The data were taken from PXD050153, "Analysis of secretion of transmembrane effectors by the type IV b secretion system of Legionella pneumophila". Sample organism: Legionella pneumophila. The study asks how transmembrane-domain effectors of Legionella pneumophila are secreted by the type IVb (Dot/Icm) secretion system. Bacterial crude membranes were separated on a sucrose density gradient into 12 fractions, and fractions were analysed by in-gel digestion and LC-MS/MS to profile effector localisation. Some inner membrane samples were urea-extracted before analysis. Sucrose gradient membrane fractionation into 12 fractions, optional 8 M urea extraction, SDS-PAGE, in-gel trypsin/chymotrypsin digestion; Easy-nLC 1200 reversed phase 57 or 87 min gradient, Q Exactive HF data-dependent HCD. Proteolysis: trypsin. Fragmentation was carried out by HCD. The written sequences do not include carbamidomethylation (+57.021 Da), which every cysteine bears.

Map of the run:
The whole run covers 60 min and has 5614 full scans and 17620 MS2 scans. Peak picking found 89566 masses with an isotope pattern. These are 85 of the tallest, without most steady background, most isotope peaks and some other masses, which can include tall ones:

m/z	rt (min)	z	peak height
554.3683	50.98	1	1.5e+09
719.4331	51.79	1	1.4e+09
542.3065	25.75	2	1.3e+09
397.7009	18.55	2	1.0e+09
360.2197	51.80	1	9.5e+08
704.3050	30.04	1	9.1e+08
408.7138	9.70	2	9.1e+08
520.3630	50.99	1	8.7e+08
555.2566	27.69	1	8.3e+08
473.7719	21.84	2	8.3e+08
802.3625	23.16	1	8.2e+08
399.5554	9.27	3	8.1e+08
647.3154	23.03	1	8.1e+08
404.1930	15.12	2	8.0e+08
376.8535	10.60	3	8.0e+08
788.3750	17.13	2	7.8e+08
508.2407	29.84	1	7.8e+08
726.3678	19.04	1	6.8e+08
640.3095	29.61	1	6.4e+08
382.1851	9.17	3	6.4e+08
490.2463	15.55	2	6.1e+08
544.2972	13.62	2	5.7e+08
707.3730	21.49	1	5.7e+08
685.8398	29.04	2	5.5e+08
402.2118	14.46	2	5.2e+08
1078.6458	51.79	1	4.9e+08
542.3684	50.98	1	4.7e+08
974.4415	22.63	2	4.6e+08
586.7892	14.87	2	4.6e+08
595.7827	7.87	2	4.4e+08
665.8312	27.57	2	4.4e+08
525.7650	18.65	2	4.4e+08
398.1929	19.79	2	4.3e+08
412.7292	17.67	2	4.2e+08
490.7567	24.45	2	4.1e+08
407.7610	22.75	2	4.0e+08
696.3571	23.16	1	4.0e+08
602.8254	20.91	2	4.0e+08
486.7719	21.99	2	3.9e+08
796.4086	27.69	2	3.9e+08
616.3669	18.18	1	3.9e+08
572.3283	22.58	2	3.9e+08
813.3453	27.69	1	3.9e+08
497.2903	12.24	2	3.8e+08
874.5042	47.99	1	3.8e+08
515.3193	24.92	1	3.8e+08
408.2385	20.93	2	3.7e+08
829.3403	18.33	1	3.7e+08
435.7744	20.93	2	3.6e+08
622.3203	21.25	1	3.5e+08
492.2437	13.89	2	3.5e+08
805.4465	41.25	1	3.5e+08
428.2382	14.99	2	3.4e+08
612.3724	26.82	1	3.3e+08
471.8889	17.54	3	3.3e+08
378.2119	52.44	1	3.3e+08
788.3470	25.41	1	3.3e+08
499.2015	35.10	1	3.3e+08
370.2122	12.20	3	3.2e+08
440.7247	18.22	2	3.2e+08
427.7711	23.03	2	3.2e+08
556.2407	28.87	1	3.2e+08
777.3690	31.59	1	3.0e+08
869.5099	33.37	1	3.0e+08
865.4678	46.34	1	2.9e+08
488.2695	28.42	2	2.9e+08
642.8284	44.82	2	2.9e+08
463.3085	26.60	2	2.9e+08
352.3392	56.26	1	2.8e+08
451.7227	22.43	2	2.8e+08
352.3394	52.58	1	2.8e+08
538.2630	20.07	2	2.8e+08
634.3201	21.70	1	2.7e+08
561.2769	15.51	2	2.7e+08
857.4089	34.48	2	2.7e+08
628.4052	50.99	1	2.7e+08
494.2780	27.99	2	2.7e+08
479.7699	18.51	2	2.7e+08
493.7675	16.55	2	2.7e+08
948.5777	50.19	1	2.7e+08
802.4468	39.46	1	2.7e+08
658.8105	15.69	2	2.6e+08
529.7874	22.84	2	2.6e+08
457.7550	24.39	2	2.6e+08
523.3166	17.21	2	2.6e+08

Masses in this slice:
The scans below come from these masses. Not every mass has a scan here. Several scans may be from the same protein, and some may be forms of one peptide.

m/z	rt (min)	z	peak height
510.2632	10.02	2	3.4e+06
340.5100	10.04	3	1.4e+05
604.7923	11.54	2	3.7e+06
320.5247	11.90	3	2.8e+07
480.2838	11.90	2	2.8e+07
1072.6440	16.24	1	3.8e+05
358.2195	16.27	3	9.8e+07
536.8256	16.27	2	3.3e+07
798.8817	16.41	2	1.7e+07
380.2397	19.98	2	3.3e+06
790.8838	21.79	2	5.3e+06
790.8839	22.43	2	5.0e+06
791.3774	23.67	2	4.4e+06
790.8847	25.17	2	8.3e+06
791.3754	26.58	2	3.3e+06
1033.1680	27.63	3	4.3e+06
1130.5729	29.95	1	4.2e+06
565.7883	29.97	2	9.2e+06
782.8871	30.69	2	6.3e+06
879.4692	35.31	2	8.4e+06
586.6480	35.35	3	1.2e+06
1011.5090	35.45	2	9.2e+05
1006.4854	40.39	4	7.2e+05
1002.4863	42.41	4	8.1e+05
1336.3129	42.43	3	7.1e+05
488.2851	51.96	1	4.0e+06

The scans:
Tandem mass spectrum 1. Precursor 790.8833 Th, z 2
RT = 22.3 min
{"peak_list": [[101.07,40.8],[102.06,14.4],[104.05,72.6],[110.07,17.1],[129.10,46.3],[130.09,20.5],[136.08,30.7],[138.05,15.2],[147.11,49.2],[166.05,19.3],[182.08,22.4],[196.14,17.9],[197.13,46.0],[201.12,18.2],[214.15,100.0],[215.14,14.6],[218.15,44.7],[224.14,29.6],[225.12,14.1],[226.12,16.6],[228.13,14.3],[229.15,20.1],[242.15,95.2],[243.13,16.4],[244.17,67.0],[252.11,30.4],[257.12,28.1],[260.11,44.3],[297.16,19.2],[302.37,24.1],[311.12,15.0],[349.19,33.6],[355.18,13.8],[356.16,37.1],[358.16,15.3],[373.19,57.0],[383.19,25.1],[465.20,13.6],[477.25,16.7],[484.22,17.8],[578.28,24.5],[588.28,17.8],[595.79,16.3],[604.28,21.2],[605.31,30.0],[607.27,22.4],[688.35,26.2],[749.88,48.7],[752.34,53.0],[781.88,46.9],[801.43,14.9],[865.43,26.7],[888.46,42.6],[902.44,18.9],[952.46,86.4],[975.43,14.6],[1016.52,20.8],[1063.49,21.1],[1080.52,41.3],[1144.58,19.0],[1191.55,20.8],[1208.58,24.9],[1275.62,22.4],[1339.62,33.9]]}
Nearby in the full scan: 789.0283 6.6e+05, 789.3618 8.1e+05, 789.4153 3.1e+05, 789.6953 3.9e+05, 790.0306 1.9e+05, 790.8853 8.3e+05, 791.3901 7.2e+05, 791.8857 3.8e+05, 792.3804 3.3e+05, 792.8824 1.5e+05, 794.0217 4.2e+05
Identified fragments: 147.11 -> y(1) +K, 218.15 -> y(2) +A, 349.19 -> y(3) +M, 477.25 -> y(4) +Q, 605.31 -> y(5) +Q, 752.34 -> y(6) +M[Oxidation], 865.43 -> y(7) +I, 952.46 -> y(8) +S, 1080.52 -> y(9) +Q, 1208.58 -> y(10) +Q, 1339.62 -> y(11) +M, 242.15 -> b(2) +QL, 373.19 -> b(3) +M, 129.10 -> y(1)-H2O, 130.09 -> y(1)-NH3, 201.12 -> y(2)-NH3, 588.28 -> y(5)-NH3, 688.35 -> y(6)-CH4SO, 801.43 -> y(7)-CH4SO, 888.46 -> y(8)-CH4SO, 1016.52 -> y(9)-CH4SO, 1063.49 -> y(9)-NH3, 1144.58 -> y(10)-CH4SO, 1191.55 -> y(10)-NH3, 595.79 -> y(10)-H2O^2, 1275.62 -> y(11)-CH4SO, 224.14 -> b(2)-H2O, 225.12 -> b(2)-NH3, 355.18 -> b(3)-H2O, 356.16 -> b(3)-NH3, 484.22 -> b(4)-NH3, 101.07 -> a(1), 214.15 -> a(2), 781.88 -> prec-H2O^2, 257.12 -> int QQ, 260.11 -> int MQ, 104.05 -> imm(M)
Putative peptide: QLMQQSIM[Oxidation]QQMAK
P(correct): 99%

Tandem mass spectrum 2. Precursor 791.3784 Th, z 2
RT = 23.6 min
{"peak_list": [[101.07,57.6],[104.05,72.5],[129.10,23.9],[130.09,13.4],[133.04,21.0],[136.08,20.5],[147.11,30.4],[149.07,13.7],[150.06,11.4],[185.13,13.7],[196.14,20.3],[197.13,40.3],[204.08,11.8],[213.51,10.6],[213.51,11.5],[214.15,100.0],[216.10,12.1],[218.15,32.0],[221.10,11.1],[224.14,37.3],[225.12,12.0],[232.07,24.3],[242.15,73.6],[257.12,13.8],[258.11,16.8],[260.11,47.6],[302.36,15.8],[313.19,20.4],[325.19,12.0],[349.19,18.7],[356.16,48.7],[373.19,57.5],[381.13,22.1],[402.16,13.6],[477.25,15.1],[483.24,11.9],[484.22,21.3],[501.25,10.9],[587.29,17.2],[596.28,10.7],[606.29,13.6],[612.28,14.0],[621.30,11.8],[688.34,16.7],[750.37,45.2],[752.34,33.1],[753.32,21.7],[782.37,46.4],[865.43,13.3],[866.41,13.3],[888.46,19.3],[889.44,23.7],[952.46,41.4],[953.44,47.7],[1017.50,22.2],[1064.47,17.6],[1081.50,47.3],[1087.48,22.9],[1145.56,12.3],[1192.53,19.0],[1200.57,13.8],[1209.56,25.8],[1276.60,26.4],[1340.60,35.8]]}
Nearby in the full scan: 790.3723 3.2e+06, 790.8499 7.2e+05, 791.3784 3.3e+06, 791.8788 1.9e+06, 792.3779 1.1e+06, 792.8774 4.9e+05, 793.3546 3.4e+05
Compared with scan 1, this peptide measures about 0.99 Da heavier. Recurring here: scan 1's b(2), b(3), y(1), y(2), y(3) and y(4). Moved by the same mass: that scan's y(5) to 606.29, y(6) to 753.32, y(7) to 866.41, y(8) to 953.44, y(9) to 1081.50.
Identified fragments: 147.11 -> y(1) +K, 218.15 -> y(2) +A, 349.19 -> y(3) +M, 477.25 -> y(4) +Q, 606.29 -> y(5) +Q[Deamidated], 753.32 -> y(6) +M[Oxidation], 866.41 -> y(7) +I, 953.44 -> y(8) +S, 1081.50 -> y(9) +Q, 1209.56 -> y(10) +Q, 1340.60 -> y(11) +M, 242.15 -> b(2) +QL, 373.19 -> b(3) +M, 501.25 -> b(4) +Q, 129.10 -> y(1)-H2O, 130.09 -> y(1)-NH3, 889.44 -> y(8)-CH4SO, 1017.50 -> y(9)-CH4SO, 1064.47 -> y(9)-NH3, 1145.56 -> y(10)-CH4SO, 1192.53 -> y(10)-NH3, 596.28 -> y(10)-H2O^2, 1276.60 -> y(11)-CH4SO, 224.14 -> b(2)-H2O, 225.12 -> b(2)-NH3, 356.16 -> b(3)-NH3, 483.24 -> b(4)-H2O, 484.22 -> b(4)-NH3, 612.28 -> b(5)-NH3, 1087.48 -> b(9)-H2O, 101.07 -> a(1), 214.15 -> a(2), 782.37 -> prec-H2O^2, 216.10 -> int QS, 257.12 -> int QQ, 258.11 -> int Q[Deamidated]Q, 260.11 -> int MQ, 104.05 -> imm(M)
Putative peptide: QLMQQSIM[Oxidation]Q[Deamidated]QMAK
P(correct): 95%

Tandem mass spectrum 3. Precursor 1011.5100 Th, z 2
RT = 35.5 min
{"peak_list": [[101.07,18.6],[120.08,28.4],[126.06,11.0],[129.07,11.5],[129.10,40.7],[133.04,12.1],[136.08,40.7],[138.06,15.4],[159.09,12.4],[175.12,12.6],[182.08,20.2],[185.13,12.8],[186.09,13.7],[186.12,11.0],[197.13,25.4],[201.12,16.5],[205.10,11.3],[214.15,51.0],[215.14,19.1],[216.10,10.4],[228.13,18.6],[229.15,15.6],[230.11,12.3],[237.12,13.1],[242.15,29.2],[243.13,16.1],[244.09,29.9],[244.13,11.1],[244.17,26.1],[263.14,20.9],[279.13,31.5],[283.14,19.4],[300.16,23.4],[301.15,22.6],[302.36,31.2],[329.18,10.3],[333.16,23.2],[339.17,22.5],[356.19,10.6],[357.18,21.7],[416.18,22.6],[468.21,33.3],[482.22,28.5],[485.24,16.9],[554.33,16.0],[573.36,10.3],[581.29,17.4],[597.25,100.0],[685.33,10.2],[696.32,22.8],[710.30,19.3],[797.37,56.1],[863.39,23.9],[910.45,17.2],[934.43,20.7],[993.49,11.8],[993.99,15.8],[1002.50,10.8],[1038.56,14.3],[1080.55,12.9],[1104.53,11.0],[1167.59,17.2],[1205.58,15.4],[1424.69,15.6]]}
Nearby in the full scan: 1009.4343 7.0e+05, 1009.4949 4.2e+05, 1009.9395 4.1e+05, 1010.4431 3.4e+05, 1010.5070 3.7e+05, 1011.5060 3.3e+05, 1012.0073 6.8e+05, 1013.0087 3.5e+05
Identified fragments: 182.08 -> y(1) +Y, 482.22 -> y(4) +GKD, 597.25 -> y(5) +D, 696.32 -> y(6) +V, 797.37 -> y(7) +T, 910.45 -> y(8) +I, 1080.55 -> y(10) +GL, 1167.59 -> y(11) +S, 1424.69 -> y(13) +EQ, 242.15 -> b(2) +QI, 356.19 -> b(3) +N, 485.24 -> b(4) +E, 339.17 -> b(3)-NH3, 468.21 -> b(4)-NH3, 581.29 -> b(5)-NH3, 101.07 -> a(1), 214.15 -> a(2), 1002.50 -> prec-H2O^2, 186.12 -> int GK, 197.13 -> int IT-H2O, 201.12 -> int TV, 215.14 -> int IT, 216.10 -> int QS, 228.13 -> int IN, 243.13 -> int EL, 244.09 -> int NE, 244.13 -> int KD, 301.15 -> int DGK, 357.18 -> int INE, 416.18 -> int DGKD, 136.08 -> imm(Y)
Putative peptide: QINELEQSGLITVDGKDY
P(correct): 99%

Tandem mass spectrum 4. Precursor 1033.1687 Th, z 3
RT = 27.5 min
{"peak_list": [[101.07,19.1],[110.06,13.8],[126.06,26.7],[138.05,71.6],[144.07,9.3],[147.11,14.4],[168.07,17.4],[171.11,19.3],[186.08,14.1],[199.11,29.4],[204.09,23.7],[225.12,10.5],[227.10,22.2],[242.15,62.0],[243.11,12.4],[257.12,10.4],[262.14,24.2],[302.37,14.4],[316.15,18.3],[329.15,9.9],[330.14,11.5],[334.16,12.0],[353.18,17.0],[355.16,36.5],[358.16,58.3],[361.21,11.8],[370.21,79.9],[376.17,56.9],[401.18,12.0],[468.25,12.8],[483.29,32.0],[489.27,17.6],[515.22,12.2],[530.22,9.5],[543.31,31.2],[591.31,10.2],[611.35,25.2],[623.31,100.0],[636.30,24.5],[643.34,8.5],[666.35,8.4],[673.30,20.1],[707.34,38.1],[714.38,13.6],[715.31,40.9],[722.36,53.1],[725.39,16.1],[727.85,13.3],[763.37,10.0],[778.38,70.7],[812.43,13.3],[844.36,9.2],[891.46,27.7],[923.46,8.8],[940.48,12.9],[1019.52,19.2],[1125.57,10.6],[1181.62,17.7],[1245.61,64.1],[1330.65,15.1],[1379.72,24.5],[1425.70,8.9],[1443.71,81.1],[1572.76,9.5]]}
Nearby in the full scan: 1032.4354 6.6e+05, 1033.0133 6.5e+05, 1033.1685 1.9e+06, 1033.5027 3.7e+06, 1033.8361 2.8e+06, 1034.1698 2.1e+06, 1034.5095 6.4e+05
Identified fragments: 147.11 -> y(1) +K, 262.14 -> y(2) +D, 361.21 -> y(3) +V, 489.27 -> y(4) +Q, 636.30 -> y(5) +M[Oxidation], 707.34 -> y(6) +A, 778.38 -> y(7) +A, 891.46 -> y(8) +I, 1019.52 -> y(9) +Q, 1245.61 -> y(11) +PE, 623.31 -> y(11)^2, 1443.71 -> y(13) +PT, 722.36 -> y(13)^2, 1572.76 -> y(14) +E, 242.15 -> b(2) +IQ, 370.21 -> b(3) +Q, 483.29 -> b(4) +L, 611.35 -> b(5) +Q, 725.39 -> b(6) +N, 812.43 -> b(7) +S, 940.48 -> b(8) +Q, 1125.57 -> b(10) +GQ, 643.34 -> y(6)-CH4SO, 714.38 -> y(7)-CH4SO, 1181.62 -> y(11)-CH4SO, 591.31 -> y(11)-CH4SO^2, 1379.72 -> y(13)-CH4SO, 1425.70 -> y(13)-H2O, 225.12 -> b(2)-NH3, 353.18 -> b(3)-NH3, 923.46 -> b(8)-NH3, 171.11 -> int PT-CO, 199.11 -> int PT, 227.10 -> int EP, 243.11 -> int QN, 257.12 -> int QQ, 329.15 -> int QAE, 330.14 -> int QNS, 355.16 -> int PEQ, 401.18 -> int SQGQ, 468.25 -> int PEQI, 666.35 -> int PTPEQI, 101.07 -> imm(Q)
Putative peptide: IQQLQNSQGQSNQAEPTPEQIAAM[Oxidation]QVDK
P(correct): 99%

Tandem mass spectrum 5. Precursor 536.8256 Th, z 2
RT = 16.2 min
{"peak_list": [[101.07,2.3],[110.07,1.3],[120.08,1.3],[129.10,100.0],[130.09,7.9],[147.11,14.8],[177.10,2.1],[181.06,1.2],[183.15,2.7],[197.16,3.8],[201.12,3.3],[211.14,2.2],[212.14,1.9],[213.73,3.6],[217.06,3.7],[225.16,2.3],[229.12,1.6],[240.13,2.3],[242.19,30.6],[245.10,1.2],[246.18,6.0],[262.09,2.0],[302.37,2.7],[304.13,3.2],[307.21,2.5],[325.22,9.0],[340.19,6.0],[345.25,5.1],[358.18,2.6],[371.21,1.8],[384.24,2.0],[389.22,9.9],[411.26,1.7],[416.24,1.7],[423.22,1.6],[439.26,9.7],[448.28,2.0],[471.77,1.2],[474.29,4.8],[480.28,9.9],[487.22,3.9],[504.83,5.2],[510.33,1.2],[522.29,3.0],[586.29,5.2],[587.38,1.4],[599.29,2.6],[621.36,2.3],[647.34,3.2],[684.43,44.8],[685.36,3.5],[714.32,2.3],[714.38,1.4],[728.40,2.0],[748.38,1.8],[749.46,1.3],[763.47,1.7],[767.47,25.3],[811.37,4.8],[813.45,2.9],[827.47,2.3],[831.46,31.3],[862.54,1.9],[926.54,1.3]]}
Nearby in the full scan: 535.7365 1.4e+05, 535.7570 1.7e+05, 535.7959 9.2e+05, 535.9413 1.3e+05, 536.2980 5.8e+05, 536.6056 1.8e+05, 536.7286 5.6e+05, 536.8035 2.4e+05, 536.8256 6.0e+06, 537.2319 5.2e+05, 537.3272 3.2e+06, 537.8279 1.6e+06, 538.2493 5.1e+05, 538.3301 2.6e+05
Identified fragments: 147.11 -> y(1) +K, 246.18 -> y(2) +V, 345.25 -> y(3) +V, 474.29 -> y(4) +E, 587.38 -> y(5) +I, 684.43 -> y(6) +P, 831.46 -> y(7) +M[Oxidation], 416.24 -> y(7)^2, 480.28 -> y(8)^2 +K, 242.19 -> b(2) +LK, 389.22 -> b(3) +M[Oxidation], 728.40 -> b(6) +PIE, 827.47 -> b(7) +V, 926.54 -> b(8) +V, 129.10 -> y(1)-H2O, 130.09 -> y(1)-NH3, 767.47 -> y(7)-CH4SO, 813.45 -> y(7)-H2O, 384.24 -> y(7)-CH4SO^2, 448.28 -> y(8)-CH4SO^2, 471.77 -> y(8)-NH3^2, 225.16 -> b(2)-NH3, 325.22 -> b(3)-CH4SO, 371.21 -> b(3)-H2O, 763.47 -> b(7)-CH4SO, 862.54 -> b(8)-CH4SO, 504.83 -> prec-CH4SO^2, 183.15 -> int PI-CO, 201.12 -> int EV-CO, 211.14 -> int PI, 229.12 -> int EV, 245.10 -> int M[Oxidation]P, 340.19 -> int PIE, 358.18 -> int M[Oxidation]PI, 439.26 -> int PIEV, 487.22 -> int M[Oxidation]PIE
Putative peptide: LKM[Oxidation]PIEVVK
P(correct): 99%

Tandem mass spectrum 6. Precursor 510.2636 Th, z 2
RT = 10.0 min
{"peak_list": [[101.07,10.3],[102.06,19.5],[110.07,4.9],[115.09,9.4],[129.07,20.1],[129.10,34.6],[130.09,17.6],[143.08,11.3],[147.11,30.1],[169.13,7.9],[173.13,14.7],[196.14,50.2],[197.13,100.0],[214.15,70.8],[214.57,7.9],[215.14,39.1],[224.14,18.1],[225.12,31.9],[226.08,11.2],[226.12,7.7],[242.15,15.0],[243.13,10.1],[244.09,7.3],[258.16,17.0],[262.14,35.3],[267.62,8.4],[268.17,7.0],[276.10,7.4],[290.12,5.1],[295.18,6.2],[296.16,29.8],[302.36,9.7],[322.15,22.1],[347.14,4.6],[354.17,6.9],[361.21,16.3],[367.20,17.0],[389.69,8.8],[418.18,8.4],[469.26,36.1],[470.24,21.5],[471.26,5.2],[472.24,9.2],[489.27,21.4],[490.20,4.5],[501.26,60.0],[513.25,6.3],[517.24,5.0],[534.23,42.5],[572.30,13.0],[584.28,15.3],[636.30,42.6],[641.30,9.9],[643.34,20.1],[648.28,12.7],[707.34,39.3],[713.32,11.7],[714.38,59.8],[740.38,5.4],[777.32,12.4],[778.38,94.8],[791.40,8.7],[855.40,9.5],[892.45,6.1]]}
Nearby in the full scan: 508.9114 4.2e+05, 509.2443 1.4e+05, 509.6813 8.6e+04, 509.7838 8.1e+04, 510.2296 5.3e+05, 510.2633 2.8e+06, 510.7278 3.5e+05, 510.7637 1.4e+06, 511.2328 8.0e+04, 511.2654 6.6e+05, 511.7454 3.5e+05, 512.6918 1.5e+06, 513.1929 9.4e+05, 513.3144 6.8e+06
Compared with scan 4, the neutral mass is about 2077.97 Da lighter. Recurring here: scan 4's y(1), y(2), y(3), y(4), y(5), y(6) and y(7).
Identified fragments: 147.11 -> y(1) +K, 262.14 -> y(2) +D, 361.21 -> y(3) +V, 489.27 -> y(4) +Q, 636.30 -> y(5) +M[Oxidation], 707.34 -> y(6) +A, 354.17 -> y(6)^2, 778.38 -> y(7) +A, 389.69 -> y(7)^2, 242.15 -> b(2) +QI, 129.10 -> y(1)-H2O, 130.09 -> y(1)-NH3, 471.26 -> y(4)-H2O, 472.24 -> y(4)-NH3, 572.30 -> y(5)-CH4SO, 643.34 -> y(6)-CH4SO, 714.38 -> y(7)-CH4SO, 224.14 -> b(2)-H2O, 225.12 -> b(2)-NH3, 295.18 -> b(3)-H2O, 296.16 -> b(3)-NH3, 367.20 -> b(4)-NH3, 513.25 -> b(5)-H2O, 641.30 -> b(6)-H2O, 740.38 -> b(7)-H2O, 855.40 -> b(8)-H2O, 101.07 -> a(1), 214.15 -> a(2), 501.26 -> prec-H2O^2, 115.09 -> int AA-CO, 143.08 -> int AA, 276.10 -> int M[Oxidation]Q, 290.12 -> int AAM[Oxidation], 347.14 -> int AM[Oxidation]Q, 418.18 -> int AAM[Oxidation]Q, 490.20 -> int M[Oxidation]QVD
Putative peptide: QIAAM[Oxidation]QVDK
P(correct): 99%

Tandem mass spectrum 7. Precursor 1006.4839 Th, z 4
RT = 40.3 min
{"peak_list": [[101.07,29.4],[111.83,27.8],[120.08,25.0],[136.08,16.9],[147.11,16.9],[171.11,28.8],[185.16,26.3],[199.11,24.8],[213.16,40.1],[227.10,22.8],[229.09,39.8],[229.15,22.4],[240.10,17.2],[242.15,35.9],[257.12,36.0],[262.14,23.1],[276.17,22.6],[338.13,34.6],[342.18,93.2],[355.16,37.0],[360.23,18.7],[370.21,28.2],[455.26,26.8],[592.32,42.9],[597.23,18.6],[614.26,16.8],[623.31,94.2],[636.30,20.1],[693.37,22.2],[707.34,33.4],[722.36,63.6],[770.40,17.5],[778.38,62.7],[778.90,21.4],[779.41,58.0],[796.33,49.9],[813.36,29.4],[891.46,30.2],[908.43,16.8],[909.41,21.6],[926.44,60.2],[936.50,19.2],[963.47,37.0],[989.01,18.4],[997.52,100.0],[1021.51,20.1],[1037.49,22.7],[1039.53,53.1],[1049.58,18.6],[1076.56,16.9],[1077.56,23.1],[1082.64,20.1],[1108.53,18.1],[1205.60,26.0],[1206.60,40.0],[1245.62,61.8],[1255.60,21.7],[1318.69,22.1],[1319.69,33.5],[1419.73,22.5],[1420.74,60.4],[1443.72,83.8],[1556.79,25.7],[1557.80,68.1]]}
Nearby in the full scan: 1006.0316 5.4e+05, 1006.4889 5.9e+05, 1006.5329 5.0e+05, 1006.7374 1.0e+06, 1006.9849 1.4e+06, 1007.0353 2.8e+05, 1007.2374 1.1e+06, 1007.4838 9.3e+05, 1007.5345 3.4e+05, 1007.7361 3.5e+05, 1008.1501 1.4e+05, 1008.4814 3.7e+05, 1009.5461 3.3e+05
Compared with scan 4, the neutral mass is about 925.42 Da heavier. Recurring here: scan 4's y(5), y(6), y(7), y(8), y(11), y(11)^2, y(13) and y(13)^2.
Identified fragments: 147.11 -> y(1) +K, 262.14 -> y(2) +D, 636.30 -> y(5) +M[Oxidation]QV, 707.34 -> y(6) +A, 778.38 -> y(7) +A, 891.46 -> y(8) +I, 1245.62 -> y(11) +PEQ, 623.31 -> y(11)^2, 1443.72 -> y(13) +PT, 722.36 -> y(13)^2, 355.16 -> b(3) +QPE, 614.26 -> b(5) +MQ, 813.36 -> b(7) +QA, 926.44 -> b(8) +L, 1039.53 -> b(9) +I, 338.13 -> b(3)-NH3, 597.23 -> b(5)-NH3, 796.33 -> b(7)-NH3, 908.43 -> b(8)-H2O, 909.41 -> b(8)-NH3, 1021.51 -> b(9)-H2O, 101.07 -> a(1), 370.21 -> int IQQ
Putative peptide: QPEMQQALIQQLQNSQGQSNQAEPTPEQIAAM[Oxidation]QVDK
P(correct): 90%

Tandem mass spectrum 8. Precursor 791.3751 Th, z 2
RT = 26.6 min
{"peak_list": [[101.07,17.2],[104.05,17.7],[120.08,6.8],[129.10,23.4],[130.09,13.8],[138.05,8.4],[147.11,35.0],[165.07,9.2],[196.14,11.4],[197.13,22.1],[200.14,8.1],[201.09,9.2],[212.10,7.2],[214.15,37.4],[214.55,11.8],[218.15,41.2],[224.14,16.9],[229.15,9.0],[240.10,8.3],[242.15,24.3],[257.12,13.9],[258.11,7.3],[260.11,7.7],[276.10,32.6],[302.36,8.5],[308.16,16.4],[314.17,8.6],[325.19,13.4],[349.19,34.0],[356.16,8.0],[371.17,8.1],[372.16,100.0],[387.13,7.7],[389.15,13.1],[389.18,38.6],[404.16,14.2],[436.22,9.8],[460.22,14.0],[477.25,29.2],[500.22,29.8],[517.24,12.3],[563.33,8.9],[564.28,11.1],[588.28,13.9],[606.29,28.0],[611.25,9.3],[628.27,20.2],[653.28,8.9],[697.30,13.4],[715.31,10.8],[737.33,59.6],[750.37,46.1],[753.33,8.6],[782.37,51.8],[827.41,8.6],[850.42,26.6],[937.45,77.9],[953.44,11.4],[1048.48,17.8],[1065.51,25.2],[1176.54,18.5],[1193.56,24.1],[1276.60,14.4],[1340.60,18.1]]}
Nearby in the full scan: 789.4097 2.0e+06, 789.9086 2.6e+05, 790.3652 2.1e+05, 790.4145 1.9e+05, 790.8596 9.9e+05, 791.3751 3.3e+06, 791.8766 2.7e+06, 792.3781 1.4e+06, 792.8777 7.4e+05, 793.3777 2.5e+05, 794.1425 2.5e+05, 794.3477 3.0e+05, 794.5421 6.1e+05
Same precursor as scan 2, but 3 min later. A modification may sit on another residue here, which would move the fragments between the two sites. Recurring here: that scan's b(2), y(1), y(2), y(3), y(4), y(5) and y(11).
Identified fragments: 147.11 -> y(1) +K, 218.15 -> y(2) +A, 349.19 -> y(3) +M, 477.25 -> y(4) +Q, 606.29 -> y(5) +Q[Deamidated], 737.33 -> y(6) +M, 850.42 -> y(7) +I, 937.45 -> y(8) +S, 1065.51 -> y(9) +Q, 1193.56 -> y(10) +Q, 1340.60 -> y(11) +M[Oxidation], 242.15 -> b(2) +QL, 389.18 -> b(3) +M[Oxidation], 517.24 -> b(4) +Q, 129.10 -> y(1)-H2O, 130.09 -> y(1)-NH3, 200.14 -> y(2)-H2O, 460.22 -> y(4)-NH3, 1048.48 -> y(9)-NH3, 1176.54 -> y(10)-NH3, 588.28 -> y(10)-H2O^2, 1276.60 -> y(11)-CH4SO, 224.14 -> b(2)-H2O, 325.19 -> b(3)-CH4SO, 371.17 -> b(3)-H2O, 372.16 -> b(3)-NH3, 500.22 -> b(4)-NH3, 628.27 -> b(5)-NH3, 715.31 -> b(6)-NH3, 827.41 -> b(7)-H2O, 101.07 -> a(1), 214.15 -> a(2), 782.37 -> prec-H2O^2, 257.12 -> int QQ, 258.11 -> int Q[Deamidated]Q, 260.11 -> int QM, 276.10 -> int M[Oxidation]Q, 389.15 -> int MQ[Deamidated]Q, 404.16 -> int M[Oxidation]QQ, 104.05 -> imm(M)
Putative peptide: QLM[Oxidation]QQSIMQ[Deamidated]QMAK
P(correct): 98%

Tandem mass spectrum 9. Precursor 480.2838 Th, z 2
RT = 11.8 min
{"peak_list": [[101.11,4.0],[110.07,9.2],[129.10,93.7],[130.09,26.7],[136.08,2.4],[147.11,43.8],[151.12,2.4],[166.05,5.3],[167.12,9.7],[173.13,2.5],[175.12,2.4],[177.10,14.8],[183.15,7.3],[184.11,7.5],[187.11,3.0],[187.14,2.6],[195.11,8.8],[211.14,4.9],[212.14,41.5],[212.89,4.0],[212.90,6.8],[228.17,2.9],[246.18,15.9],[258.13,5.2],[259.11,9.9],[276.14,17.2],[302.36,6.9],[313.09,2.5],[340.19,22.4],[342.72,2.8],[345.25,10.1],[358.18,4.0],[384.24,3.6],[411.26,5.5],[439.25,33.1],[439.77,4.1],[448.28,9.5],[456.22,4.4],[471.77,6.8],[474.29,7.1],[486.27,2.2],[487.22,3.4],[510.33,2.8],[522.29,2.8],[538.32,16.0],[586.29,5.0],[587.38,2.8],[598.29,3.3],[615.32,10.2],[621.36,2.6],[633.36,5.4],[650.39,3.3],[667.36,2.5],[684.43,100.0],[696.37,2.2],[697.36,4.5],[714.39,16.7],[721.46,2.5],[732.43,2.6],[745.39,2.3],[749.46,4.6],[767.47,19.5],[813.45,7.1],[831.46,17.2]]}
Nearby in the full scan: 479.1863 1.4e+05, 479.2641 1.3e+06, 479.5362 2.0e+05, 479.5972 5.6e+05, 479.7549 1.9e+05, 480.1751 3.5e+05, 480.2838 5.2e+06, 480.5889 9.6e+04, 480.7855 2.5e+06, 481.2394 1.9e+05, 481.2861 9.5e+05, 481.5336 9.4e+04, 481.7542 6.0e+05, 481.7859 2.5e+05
Against scan 5, the neutral mass is about 113.08 Da lighter. Shared peaks include that scan's y(1), y(2), y(3), y(4), y(5), y(6) and y(7). Moved by the same mass: scan 5's b(3) to 276.14 (b(2) here), b(6) to 615.32 (b(5) here), b(7) to 714.39 (b(6) here), b(8) to 813.45 (b(7) here).
Identified fragments: 147.11 -> y(1) +K, 246.18 -> y(2) +V, 345.25 -> y(3) +V, 474.29 -> y(4) +E, 587.38 -> y(5) +I, 684.43 -> y(6) +P, 342.72 -> y(6)^2, 831.46 -> y(7) +M[Oxidation], 276.14 -> b(2) +KM[Oxidation], 486.27 -> b(4) +PI, 615.32 -> b(5) +E, 714.39 -> b(6) +V, 813.45 -> b(7) +V, 129.10 -> y(1)-H2O, 130.09 -> y(1)-NH3, 228.17 -> y(2)-H2O, 767.47 -> y(7)-CH4SO, 212.14 -> b(2)-CH4SO, 258.13 -> b(2)-H2O, 259.11 -> b(2)-NH3, 598.29 -> b(5)-NH3, 650.39 -> b(6)-CH4SO, 696.37 -> b(6)-H2O, 697.36 -> b(6)-NH3, 749.46 -> b(7)-CH4SO, 101.11 -> a(1), 448.28 -> prec-CH4SO^2, 471.77 -> prec-NH3^2, 183.15 -> int PI-CO, 211.14 -> int PI, 340.19 -> int PIE, 358.18 -> int M[Oxidation]PI, 439.25 -> int PIEV, 487.22 -> int M[Oxidation]PIE, 538.32 -> int PIEVV
Putative peptide: KM[Oxidation]PIEVVK
P(correct): 99%

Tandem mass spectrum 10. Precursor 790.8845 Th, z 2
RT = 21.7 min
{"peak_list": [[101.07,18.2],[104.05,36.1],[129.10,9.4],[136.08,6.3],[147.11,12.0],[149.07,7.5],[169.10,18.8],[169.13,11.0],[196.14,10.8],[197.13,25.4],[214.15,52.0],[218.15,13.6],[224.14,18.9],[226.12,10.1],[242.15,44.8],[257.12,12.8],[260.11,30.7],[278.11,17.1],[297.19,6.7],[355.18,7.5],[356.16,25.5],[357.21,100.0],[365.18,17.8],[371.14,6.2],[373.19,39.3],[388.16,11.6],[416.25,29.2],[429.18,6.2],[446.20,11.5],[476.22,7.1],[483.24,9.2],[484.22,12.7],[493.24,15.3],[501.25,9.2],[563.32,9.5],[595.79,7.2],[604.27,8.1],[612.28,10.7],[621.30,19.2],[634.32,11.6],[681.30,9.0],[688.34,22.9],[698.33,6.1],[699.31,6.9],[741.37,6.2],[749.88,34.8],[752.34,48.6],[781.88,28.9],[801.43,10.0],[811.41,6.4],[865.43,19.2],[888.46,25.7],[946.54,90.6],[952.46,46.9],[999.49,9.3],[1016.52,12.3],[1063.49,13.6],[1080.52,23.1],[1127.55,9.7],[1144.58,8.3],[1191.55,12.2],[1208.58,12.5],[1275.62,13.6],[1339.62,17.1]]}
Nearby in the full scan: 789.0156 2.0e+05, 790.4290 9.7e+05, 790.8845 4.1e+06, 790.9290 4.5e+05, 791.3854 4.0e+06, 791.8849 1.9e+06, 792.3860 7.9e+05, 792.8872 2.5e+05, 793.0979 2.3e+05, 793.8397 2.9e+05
The same precursor as scan 1. A modification may sit on another residue here, which would move the fragments between the two sites. Shared peaks include that scan's y(1), y(2), y(6), y(7), y(8), y(9), y(10) and y(11).
Identified fragments: 147.11 -> y(1) +K, 218.15 -> y(2) +A, 365.18 -> y(3) +M[Oxidation], 493.24 -> y(4) +Q, 621.30 -> y(5) +Q, 752.34 -> y(6) +M, 865.43 -> y(7) +I, 952.46 -> y(8) +S, 1080.52 -> y(9) +Q, 1208.58 -> y(10) +Q, 1339.62 -> y(11) +M, 242.15 -> b(2) +QL, 373.19 -> b(3) +M, 501.25 -> b(4) +Q, 129.10 -> y(1)-H2O, 476.22 -> y(4)-NH3, 604.27 -> y(5)-NH3, 688.34 -> y(6)-CH4SO, 801.43 -> y(7)-CH4SO, 888.46 -> y(8)-CH4SO, 1016.52 -> y(9)-CH4SO, 1063.49 -> y(9)-NH3, 1144.58 -> y(10)-CH4SO, 1191.55 -> y(10)-NH3, 595.79 -> y(10)-H2O^2, 1275.62 -> y(11)-CH4SO, 224.14 -> b(2)-H2O, 355.18 -> b(3)-H2O, 356.16 -> b(3)-NH3, 483.24 -> b(4)-H2O, 484.22 -> b(4)-NH3, 612.28 -> b(5)-NH3, 698.33 -> b(6)-H2O, 699.31 -> b(6)-NH3, 811.41 -> b(7)-H2O, 101.07 -> a(1), 214.15 -> a(2), 781.88 -> prec-H2O^2, 257.12 -> int QQ, 260.11 -> int MQ, 388.16 -> int MQQ, 104.05 -> imm(M)
Putative peptide: QLMQQSIMQQM[Oxidation]AK
P(correct): 99%

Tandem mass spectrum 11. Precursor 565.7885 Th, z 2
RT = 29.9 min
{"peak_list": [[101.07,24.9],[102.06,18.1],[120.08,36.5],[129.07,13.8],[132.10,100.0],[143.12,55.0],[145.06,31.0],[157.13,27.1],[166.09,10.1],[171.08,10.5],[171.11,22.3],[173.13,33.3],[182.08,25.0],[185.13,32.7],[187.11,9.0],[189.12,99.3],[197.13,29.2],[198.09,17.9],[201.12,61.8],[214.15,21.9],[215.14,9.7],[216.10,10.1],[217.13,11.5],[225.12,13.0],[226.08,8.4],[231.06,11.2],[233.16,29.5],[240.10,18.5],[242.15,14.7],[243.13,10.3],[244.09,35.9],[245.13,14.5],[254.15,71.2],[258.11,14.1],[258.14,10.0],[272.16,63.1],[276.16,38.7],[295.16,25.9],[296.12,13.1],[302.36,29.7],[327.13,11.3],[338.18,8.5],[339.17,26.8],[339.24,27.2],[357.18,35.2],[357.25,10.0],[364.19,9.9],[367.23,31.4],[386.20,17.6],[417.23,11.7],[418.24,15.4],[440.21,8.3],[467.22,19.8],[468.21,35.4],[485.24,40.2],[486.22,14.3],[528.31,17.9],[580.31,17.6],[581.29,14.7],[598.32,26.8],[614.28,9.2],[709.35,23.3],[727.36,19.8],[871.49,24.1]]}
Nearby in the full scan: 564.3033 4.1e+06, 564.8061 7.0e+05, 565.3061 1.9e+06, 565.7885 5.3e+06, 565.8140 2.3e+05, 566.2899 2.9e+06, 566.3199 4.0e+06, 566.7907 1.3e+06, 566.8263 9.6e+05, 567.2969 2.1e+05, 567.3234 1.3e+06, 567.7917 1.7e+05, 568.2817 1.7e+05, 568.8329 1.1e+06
Identified fragments: 132.10 -> y(1) +L, 189.12 -> y(2) +G, 276.16 -> y(3) +S, 242.15 -> b(2) +QI, 485.24 -> b(4) +NE, 598.32 -> b(5) +L, 727.36 -> b(6) +E, 171.11 -> y(2)-H2O, 258.14 -> y(3)-H2O, 386.20 -> y(4)-H2O, 225.12 -> b(2)-NH3, 338.18 -> b(3)-H2O, 339.17 -> b(3)-NH3, 467.22 -> b(4)-H2O, 468.21 -> b(4)-NH3, 580.31 -> b(5)-H2O, 581.29 -> b(5)-NH3, 709.35 -> b(6)-H2O, 101.07 -> a(1), 214.15 -> a(2), 357.18 -> int INE, 486.22 -> int NELE, 102.06 -> imm(E)
Putative peptide: QINELEQSGL
P(correct): 99%

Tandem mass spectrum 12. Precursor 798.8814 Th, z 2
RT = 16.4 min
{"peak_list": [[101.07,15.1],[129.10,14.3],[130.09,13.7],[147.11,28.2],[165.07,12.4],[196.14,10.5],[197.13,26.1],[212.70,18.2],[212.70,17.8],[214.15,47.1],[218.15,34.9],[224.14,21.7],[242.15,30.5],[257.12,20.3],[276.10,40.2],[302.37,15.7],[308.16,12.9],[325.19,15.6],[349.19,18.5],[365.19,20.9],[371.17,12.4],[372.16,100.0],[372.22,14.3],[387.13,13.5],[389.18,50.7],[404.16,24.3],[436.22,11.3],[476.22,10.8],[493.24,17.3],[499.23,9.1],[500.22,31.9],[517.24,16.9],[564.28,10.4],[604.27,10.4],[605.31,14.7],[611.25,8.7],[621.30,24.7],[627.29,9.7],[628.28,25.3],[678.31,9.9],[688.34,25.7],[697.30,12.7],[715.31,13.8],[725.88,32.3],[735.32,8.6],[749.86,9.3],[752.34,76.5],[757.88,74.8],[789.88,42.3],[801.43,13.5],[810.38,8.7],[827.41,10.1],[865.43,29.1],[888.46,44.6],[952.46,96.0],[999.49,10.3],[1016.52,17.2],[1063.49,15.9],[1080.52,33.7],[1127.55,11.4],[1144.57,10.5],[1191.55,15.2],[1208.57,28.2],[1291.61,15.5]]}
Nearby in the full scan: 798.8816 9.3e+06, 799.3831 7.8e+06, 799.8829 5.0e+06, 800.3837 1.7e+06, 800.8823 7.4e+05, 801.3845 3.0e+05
Relative to scan 10, this peptide measures about 15.99 Da heavier. Shared peaks include scan 10's y(3), y(4), y(5), y(6), y(7), y(8), y(9) and y(10). Shifted by that mass: that scan's b(3) to 389.18, b(4) to 517.24.
Identified fragments: 147.11 -> y(1) +K, 218.15 -> y(2) +A, 365.19 -> y(3) +M[Oxidation], 493.24 -> y(4) +Q, 621.30 -> y(5) +Q, 752.34 -> y(6) +M, 865.43 -> y(7) +I, 952.46 -> y(8) +S, 1080.52 -> y(9) +Q, 1208.57 -> y(10) +Q, 678.31 -> y(11)^2 +M[Oxidation], 242.15 -> b(2) +QL, 389.18 -> b(3) +M[Oxidation], 517.24 -> b(4) +Q, 129.10 -> y(1)-H2O, 130.09 -> y(1)-NH3, 476.22 -> y(4)-NH3, 604.27 -> y(5)-NH3, 688.34 -> y(6)-CH4SO, 735.32 -> y(6)-NH3, 801.43 -> y(7)-CH4SO, 888.46 -> y(8)-CH4SO, 1016.52 -> y(9)-CH4SO, 1063.49 -> y(9)-NH3, 1144.57 -> y(10)-CH4SO, 1191.55 -> y(10)-NH3, 1291.61 -> y(11)-CH4SO, 224.14 -> b(2)-H2O, 325.19 -> b(3)-CH4SO, 371.17 -> b(3)-H2O, 372.16 -> b(3)-NH3, 499.23 -> b(4)-H2O, 500.22 -> b(4)-NH3, 627.29 -> b(5)-H2O, 628.28 -> b(5)-NH3, 715.31 -> b(6)-NH3, 827.41 -> b(7)-H2O, 101.07 -> a(1), 214.15 -> a(2), 789.88 -> prec-H2O^2, 257.12 -> int QQ, 276.10 -> int M[Oxidation]Q, 404.16 -> int M[Oxidation]QQ
Putative peptide: QLM[Oxidation]QQSIMQQM[Oxidation]AK
P(correct): 99%

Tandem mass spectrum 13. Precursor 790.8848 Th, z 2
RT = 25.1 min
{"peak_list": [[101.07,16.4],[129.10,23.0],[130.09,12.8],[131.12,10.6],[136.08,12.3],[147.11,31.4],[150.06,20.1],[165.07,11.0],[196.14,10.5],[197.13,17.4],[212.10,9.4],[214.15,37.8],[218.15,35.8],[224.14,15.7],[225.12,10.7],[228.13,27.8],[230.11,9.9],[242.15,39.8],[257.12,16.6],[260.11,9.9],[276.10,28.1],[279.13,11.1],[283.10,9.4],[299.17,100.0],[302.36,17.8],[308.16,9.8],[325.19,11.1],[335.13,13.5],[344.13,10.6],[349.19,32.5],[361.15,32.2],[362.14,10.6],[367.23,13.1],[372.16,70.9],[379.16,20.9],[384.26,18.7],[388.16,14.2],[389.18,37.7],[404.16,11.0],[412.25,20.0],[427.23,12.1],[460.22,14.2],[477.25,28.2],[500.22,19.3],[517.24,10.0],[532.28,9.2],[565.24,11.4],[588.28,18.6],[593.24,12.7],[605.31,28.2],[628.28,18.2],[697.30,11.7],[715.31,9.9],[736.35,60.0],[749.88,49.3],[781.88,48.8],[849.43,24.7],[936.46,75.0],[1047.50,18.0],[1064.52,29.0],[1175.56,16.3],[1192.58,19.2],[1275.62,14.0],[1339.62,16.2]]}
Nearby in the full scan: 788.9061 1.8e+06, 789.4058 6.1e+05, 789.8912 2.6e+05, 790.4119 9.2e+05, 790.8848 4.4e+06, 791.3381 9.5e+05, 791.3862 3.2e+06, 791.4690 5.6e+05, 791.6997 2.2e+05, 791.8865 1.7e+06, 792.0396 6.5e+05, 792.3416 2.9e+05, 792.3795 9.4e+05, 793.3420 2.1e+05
The same precursor as scan 10, but 3 min later. A modification may sit on another residue here, which would move the fragments between the two sites. Shared peaks include that scan's b(2), y(1), y(2) and y(11).
Identified fragments: 147.11 -> y(1) +K, 218.15 -> y(2) +A, 349.19 -> y(3) +M, 477.25 -> y(4) +Q, 605.31 -> y(5) +Q, 736.35 -> y(6) +M, 849.43 -> y(7) +I, 936.46 -> y(8) +S, 1064.52 -> y(9) +Q, 1192.58 -> y(10) +Q, 1339.62 -> y(11) +M[Oxidation], 242.15 -> b(2) +QL, 389.18 -> b(3) +M[Oxidation], 517.24 -> b(4) +Q, 129.10 -> y(1)-H2O, 130.09 -> y(1)-NH3, 460.22 -> y(4)-NH3, 588.28 -> y(5)-NH3, 1047.50 -> y(9)-NH3, 1175.56 -> y(10)-NH3, 1275.62 -> y(11)-CH4SO, 224.14 -> b(2)-H2O, 225.12 -> b(2)-NH3, 325.19 -> b(3)-CH4SO, 372.16 -> b(3)-NH3, 500.22 -> b(4)-NH3, 628.28 -> b(5)-NH3, 715.31 -> b(6)-NH3, 101.07 -> a(1), 214.15 -> a(2), 781.88 -> prec-H2O^2, 257.12 -> int QQ, 260.11 -> int MQ, 276.10 -> int M[Oxidation]Q, 388.16 -> int MQQ, 404.16 -> int M[Oxidation]QQ
Putative peptide: QLM[Oxidation]QQSIMQQMAK
P(correct): 99%

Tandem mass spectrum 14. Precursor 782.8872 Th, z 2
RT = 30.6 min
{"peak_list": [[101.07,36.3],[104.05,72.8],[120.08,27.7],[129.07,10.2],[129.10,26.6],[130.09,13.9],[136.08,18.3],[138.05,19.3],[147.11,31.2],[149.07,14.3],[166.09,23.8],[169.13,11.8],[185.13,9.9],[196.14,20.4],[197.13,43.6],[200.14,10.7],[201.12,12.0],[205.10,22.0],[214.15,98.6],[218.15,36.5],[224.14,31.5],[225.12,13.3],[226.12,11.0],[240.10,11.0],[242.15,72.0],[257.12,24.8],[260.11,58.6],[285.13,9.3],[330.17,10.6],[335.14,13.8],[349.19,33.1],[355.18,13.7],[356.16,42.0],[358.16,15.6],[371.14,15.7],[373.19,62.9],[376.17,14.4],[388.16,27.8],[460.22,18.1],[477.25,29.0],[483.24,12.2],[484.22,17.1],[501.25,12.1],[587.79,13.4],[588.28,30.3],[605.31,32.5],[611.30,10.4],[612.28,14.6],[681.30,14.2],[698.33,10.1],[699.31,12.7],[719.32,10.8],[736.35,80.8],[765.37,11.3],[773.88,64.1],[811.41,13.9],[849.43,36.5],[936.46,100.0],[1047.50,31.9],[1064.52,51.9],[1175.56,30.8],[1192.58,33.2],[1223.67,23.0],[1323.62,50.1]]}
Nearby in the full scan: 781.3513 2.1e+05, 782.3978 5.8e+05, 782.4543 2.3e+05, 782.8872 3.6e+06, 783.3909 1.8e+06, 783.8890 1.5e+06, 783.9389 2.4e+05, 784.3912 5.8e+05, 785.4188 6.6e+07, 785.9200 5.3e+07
Against scan 1, the neutral mass is about 15.99 Da lighter. The peaks in common include that scan's b(2), b(3), y(1), y(2), y(3), y(4) and y(5). Moved by the same mass: scan 1's y(6) to 736.35, y(7) to 849.43, y(8) to 936.46, y(9) to 1064.52, y(10) to 1192.58.
Identified fragments: 147.11 -> y(1) +K, 218.15 -> y(2) +A, 349.19 -> y(3) +M, 477.25 -> y(4) +Q, 605.31 -> y(5) +Q, 736.35 -> y(6) +M, 849.43 -> y(7) +I, 936.46 -> y(8) +S, 1064.52 -> y(9) +Q, 1192.58 -> y(10) +Q, 1323.62 -> y(11) +M, 242.15 -> b(2) +QL, 373.19 -> b(3) +M, 501.25 -> b(4) +Q, 129.10 -> y(1)-H2O, 130.09 -> y(1)-NH3, 200.14 -> y(2)-H2O, 201.12 -> y(2)-NH3, 460.22 -> y(4)-NH3, 588.28 -> y(5)-NH3, 719.32 -> y(6)-NH3, 1047.50 -> y(9)-NH3, 1175.56 -> y(10)-NH3, 587.79 -> y(10)-H2O^2, 224.14 -> b(2)-H2O, 225.12 -> b(2)-NH3, 355.18 -> b(3)-H2O, 356.16 -> b(3)-NH3, 483.24 -> b(4)-H2O, 484.22 -> b(4)-NH3, 611.30 -> b(5)-H2O, 612.28 -> b(5)-NH3, 698.33 -> b(6)-H2O, 699.31 -> b(6)-NH3, 811.41 -> b(7)-H2O, 101.07 -> a(1), 214.15 -> a(2), 773.88 -> prec-H2O^2, 257.12 -> int QQ, 260.11 -> int MQ, 388.16 -> int MQQ, 104.05 -> imm(M)
Putative peptide: QLMQQSIMQQMAK
P(correct): 99%

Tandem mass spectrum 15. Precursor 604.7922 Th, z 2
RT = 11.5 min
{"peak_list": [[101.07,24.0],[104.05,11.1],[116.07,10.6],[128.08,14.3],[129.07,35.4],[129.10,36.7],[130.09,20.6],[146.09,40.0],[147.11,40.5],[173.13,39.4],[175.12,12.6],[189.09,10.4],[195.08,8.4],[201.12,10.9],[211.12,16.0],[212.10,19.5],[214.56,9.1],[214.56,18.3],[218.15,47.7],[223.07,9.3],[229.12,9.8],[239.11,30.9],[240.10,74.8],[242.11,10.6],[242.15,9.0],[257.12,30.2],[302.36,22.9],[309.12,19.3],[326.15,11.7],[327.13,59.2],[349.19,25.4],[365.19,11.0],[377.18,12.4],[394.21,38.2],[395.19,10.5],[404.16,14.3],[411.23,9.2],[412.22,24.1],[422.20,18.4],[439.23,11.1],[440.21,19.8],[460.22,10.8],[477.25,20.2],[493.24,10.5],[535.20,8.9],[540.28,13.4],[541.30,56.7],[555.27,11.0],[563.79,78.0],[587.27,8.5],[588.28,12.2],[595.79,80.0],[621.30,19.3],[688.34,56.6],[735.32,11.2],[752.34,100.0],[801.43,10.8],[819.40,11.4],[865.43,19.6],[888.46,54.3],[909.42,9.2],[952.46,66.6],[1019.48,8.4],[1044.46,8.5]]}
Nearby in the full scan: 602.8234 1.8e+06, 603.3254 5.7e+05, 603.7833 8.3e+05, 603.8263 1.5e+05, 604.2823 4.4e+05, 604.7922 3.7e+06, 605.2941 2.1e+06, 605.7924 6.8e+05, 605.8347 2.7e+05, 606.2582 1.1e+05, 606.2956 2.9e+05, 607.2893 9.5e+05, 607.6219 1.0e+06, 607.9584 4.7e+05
Relative to scan 1, the neutral mass is about 372.18 Da lighter. The peaks in common include scan 1's y(1), y(2), y(3), y(4), y(6), y(7) and y(8).
Identified fragments: 147.11 -> y(1) +K, 218.15 -> y(2) +A, 349.19 -> y(3) +M, 477.25 -> y(4) +Q, 752.34 -> y(6) +M[Oxidation]Q, 865.43 -> y(7) +I, 952.46 -> y(8) +S, 257.12 -> b(2) +QQ, 129.10 -> y(1)-H2O, 130.09 -> y(1)-NH3, 201.12 -> y(2)-NH3, 460.22 -> y(4)-NH3, 588.28 -> y(5)-NH3, 688.34 -> y(6)-CH4SO, 735.32 -> y(6)-NH3, 801.43 -> y(7)-CH4SO, 888.46 -> y(8)-CH4SO, 239.11 -> b(2)-H2O, 240.10 -> b(2)-NH3, 326.15 -> b(3)-H2O, 327.13 -> b(3)-NH3, 439.23 -> b(4)-H2O, 440.21 -> b(4)-NH3, 540.28 -> b(5)-CH4SO, 1044.46 -> b(9)-H2O, 101.07 -> a(1), 595.79 -> prec-H2O^2, 404.16 -> int M[Oxidation]QQ, 535.20 -> int M[Oxidation]QQM, 104.05 -> imm(M)
Putative peptide: QQSIM[Oxidation]QQMAK
P(correct): 90%
Other candidates: QQSIMQQM[Oxidation]AK (10%)

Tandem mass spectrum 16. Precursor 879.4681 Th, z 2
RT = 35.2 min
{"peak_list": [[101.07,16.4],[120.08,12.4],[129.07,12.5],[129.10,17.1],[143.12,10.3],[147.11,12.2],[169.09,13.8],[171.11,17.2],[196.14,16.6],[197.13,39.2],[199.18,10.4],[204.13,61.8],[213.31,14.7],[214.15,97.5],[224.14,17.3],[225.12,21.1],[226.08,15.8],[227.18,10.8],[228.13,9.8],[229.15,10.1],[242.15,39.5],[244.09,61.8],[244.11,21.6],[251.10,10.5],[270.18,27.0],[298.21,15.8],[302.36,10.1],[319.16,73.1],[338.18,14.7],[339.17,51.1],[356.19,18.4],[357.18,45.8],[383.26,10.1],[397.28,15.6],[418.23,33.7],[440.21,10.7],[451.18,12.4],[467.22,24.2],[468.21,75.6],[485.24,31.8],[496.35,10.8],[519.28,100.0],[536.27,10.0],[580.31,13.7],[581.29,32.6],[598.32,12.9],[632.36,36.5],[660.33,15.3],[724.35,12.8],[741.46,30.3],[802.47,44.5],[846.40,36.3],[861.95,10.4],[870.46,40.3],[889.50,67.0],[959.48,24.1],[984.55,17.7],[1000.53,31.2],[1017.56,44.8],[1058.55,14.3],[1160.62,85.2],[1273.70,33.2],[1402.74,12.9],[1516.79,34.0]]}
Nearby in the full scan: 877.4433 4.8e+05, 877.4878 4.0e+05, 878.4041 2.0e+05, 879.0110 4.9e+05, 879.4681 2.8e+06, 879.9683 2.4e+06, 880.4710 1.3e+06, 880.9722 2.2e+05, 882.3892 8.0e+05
Relative to scan 3, this peptide measures about 264.08 Da lighter. Shared peaks include that scan's b(2), b(3) and b(4). Shifted by that mass: scan 3's y(13) to 1160.62 (y(11) here).
Identified fragments: 147.11 -> y(1) +K, 204.13 -> y(2) +G, 319.16 -> y(3) +D, 418.23 -> y(4) +V, 519.28 -> y(5) +T, 632.36 -> y(6) +I, 802.47 -> y(8) +GL, 889.50 -> y(9) +S, 1017.56 -> y(10) +Q, 1160.62 -> y(11) +E[Methyl], 1273.70 -> y(12) +L, 1402.74 -> y(13) +E, 1516.79 -> y(14) +N, 242.15 -> b(2) +QI, 356.19 -> b(3) +N, 485.24 -> b(4) +E, 598.32 -> b(5) +L, 129.10 -> y(1)-H2O, 1000.53 -> y(10)-NH3, 224.14 -> b(2)-H2O, 225.12 -> b(2)-NH3, 338.18 -> b(3)-H2O, 339.17 -> b(3)-NH3, 467.22 -> b(4)-H2O, 468.21 -> b(4)-NH3, 580.31 -> b(5)-H2O, 581.29 -> b(5)-NH3, 724.35 -> b(6)-NH3, 101.07 -> a(1), 214.15 -> a(2), 870.46 -> prec-H2O^2, 143.12 -> int GL-CO, 171.11 -> int GL, 199.18 -> int LI-CO, 226.08 -> int NE-H2O, 227.18 -> int LI, 228.13 -> int IN, 244.09 -> int NE, 357.18 -> int INE
Putative peptide: QINELE[Methyl]QSGLITVDGK
P(correct): 90%

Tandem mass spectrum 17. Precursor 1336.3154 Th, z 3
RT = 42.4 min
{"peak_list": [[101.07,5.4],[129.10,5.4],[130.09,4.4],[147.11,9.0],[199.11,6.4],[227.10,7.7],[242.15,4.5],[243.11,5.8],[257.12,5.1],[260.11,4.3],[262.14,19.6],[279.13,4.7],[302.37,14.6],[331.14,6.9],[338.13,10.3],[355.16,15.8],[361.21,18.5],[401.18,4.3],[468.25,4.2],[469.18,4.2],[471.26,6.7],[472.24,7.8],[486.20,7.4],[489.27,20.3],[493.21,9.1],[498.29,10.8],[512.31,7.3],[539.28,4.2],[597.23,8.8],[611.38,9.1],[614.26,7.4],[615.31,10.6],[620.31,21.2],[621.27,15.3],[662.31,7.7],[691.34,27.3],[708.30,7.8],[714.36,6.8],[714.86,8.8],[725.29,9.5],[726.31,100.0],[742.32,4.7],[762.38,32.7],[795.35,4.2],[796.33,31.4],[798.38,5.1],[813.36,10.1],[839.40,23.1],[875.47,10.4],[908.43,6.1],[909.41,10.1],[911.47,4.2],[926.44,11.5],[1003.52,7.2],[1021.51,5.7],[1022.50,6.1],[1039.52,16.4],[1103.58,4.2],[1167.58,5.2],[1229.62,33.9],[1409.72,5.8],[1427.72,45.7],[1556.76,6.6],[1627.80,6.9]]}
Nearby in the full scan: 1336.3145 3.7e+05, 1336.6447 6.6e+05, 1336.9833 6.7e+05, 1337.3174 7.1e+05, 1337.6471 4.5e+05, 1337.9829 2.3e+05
Against scan 7, the neutral mass is about 15.98 Da lighter. Shared peaks include that scan's b(3), b(5), b(7), b(8), b(9), y(1) and y(2). Moved by the same mass: scan 7's y(5) to 620.31, y(6) to 691.34, y(7) to 762.38, y(8) to 875.47, y(11) to 1229.62.
Identified fragments: 147.11 -> y(1) +K, 262.14 -> y(2) +D, 361.21 -> y(3) +V, 489.27 -> y(4) +Q, 620.31 -> y(5) +M, 691.34 -> y(6) +A, 762.38 -> y(7) +A, 875.47 -> y(8) +I, 1003.52 -> y(9) +Q, 1229.62 -> y(11) +PE, 615.31 -> y(11)^2, 1427.72 -> y(13) +PT, 714.36 -> y(13)^2, 1556.76 -> y(14) +E, 1627.80 -> y(15) +A, 355.16 -> b(3) +QPE, 486.20 -> b(4) +M, 614.26 -> b(5) +Q, 742.32 -> b(6) +Q, 813.36 -> b(7) +A, 926.44 -> b(8) +L, 1039.52 -> b(9) +I, 1167.58 -> b(10) +Q, 129.10 -> y(1)-H2O, 130.09 -> y(1)-NH3, 471.26 -> y(4)-H2O, 472.24 -> y(4)-NH3, 1409.72 -> y(13)-H2O, 338.13 -> b(3)-NH3, 469.18 -> b(4)-NH3, 597.23 -> b(5)-NH3, 725.29 -> b(6)-NH3, 795.35 -> b(7)-H2O, 796.33 -> b(7)-NH3, 908.43 -> b(8)-H2O, 909.41 -> b(8)-NH3, 1021.51 -> b(9)-H2O, 1022.50 -> b(9)-NH3, 101.07 -> a(1), 199.11 -> int PT, 227.10 -> int PE, 242.15 -> int IQ, 243.11 -> int QN, 257.12 -> int QQ, 260.11 -> int MQ, 331.14 -> int AMQ, 401.18 -> int SQGQ, 468.25 -> int PEQI, 539.28 -> int PEQIA, 714.86 -> y(13)^2 M+1
Putative peptide: QPEMQQALIQQLQNSQGQSNQAEPTPEQIAAMQVDK
P(correct): 99%

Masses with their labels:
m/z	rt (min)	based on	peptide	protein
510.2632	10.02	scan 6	QIAAM[Oxidation]QVDK	DUF945 domain-containing protein (A0AAN5T1A0)
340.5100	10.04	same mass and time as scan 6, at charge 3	QIAAM[Oxidation]QVDK	DUF945 domain-containing protein (A0AAN5T1A0)
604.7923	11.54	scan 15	QQSIM[Oxidation]QQMAK (site uncertain)	DUF945 domain-containing protein (A0AAN5T1A0)
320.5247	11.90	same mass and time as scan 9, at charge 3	KM[Oxidation]PIEVVK	DUF945 domain-containing protein (A0AAN5T1A0)
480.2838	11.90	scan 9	KM[Oxidation]PIEVVK	DUF945 domain-containing protein (A0AAN5T1A0)
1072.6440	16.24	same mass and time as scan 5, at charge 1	LKM[Oxidation]PIEVVK	DUF945 domain-containing protein (A0AAN5T1A0)
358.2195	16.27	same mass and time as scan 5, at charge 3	LKM[Oxidation]PIEVVK	DUF945 domain-containing protein (A0AAN5T1A0)
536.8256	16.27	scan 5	LKM[Oxidation]PIEVVK	DUF945 domain-containing protein (A0AAN5T1A0)
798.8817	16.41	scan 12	QLM[Oxidation]QQSIMQQM[Oxidation]AK	DUF945 domain-containing protein (A0AAN5T1A0)
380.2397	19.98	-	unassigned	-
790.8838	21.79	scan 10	QLMQQSIMQQM[Oxidation]AK	DUF945 domain-containing protein (A0AAN5T1A0)
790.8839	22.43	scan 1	QLMQQSIM[Oxidation]QQMAK	DUF945 domain-containing protein (A0AAN5T1A0)
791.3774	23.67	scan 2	QLMQQSIM[Oxidation]Q[Deamidated]QMAK	DUF945 domain-containing protein (A0AAN5T1A0)
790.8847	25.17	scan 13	QLM[Oxidation]QQSIMQQMAK	DUF945 domain-containing protein (A0AAN5T1A0)
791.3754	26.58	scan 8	QLM[Oxidation]QQSIMQ[Deamidated]QMAK	DUF945 domain-containing protein (A0AAN5T1A0)
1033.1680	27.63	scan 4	IQQLQNSQGQSNQAEPTPEQIAAM[Oxidation]QVDK	DUF945 domain-containing protein (A0AAN5T1A0)
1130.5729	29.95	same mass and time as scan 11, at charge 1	QINELEQSGL	DUF945 domain-containing protein (A0AAN5T1A0)
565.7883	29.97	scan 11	QINELEQSGL	DUF945 domain-containing protein (A0AAN5T1A0)
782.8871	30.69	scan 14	QLMQQSIMQQMAK	DUF945 domain-containing protein (A0AAN5T1A0)
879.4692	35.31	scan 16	QINELE[Methyl]QSGLITVDGK	DUF945 domain-containing protein (A0AAN5T1A0)
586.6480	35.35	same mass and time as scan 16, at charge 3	QINELE[Methyl]QSGLITVDGK	DUF945 domain-containing protein (A0AAN5T1A0)
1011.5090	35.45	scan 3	QINELEQSGLITVDGKDY	DUF945 domain-containing protein (A0AAN5T1A0)
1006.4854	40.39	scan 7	QPEMQQALIQQLQNSQGQSNQAEPTPEQIAAM[Oxidation]QVDK	DUF945 domain-containing protein (A0AAN5T1A0)
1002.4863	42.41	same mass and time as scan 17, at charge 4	QPEMQQALIQQLQNSQGQSNQAEPTPEQIAAMQVDK	DUF945 domain-containing protein (A0AAN5T1A0)
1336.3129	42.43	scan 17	QPEMQQALIQQLQNSQGQSNQAEPTPEQIAAMQVDK	DUF945 domain-containing protein (A0AAN5T1A0)
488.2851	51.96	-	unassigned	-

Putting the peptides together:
- Scans 1, 2, 3, 4, 5, 6, 7, 8, 9, 10, 11, 12, 13, 14, 15, 16 and 17: 10 peptides of DUF945 domain-containing protein (JBJ86_08235, A0AAN5T1A0). These scans cover residues 393-468 of its 494 residues.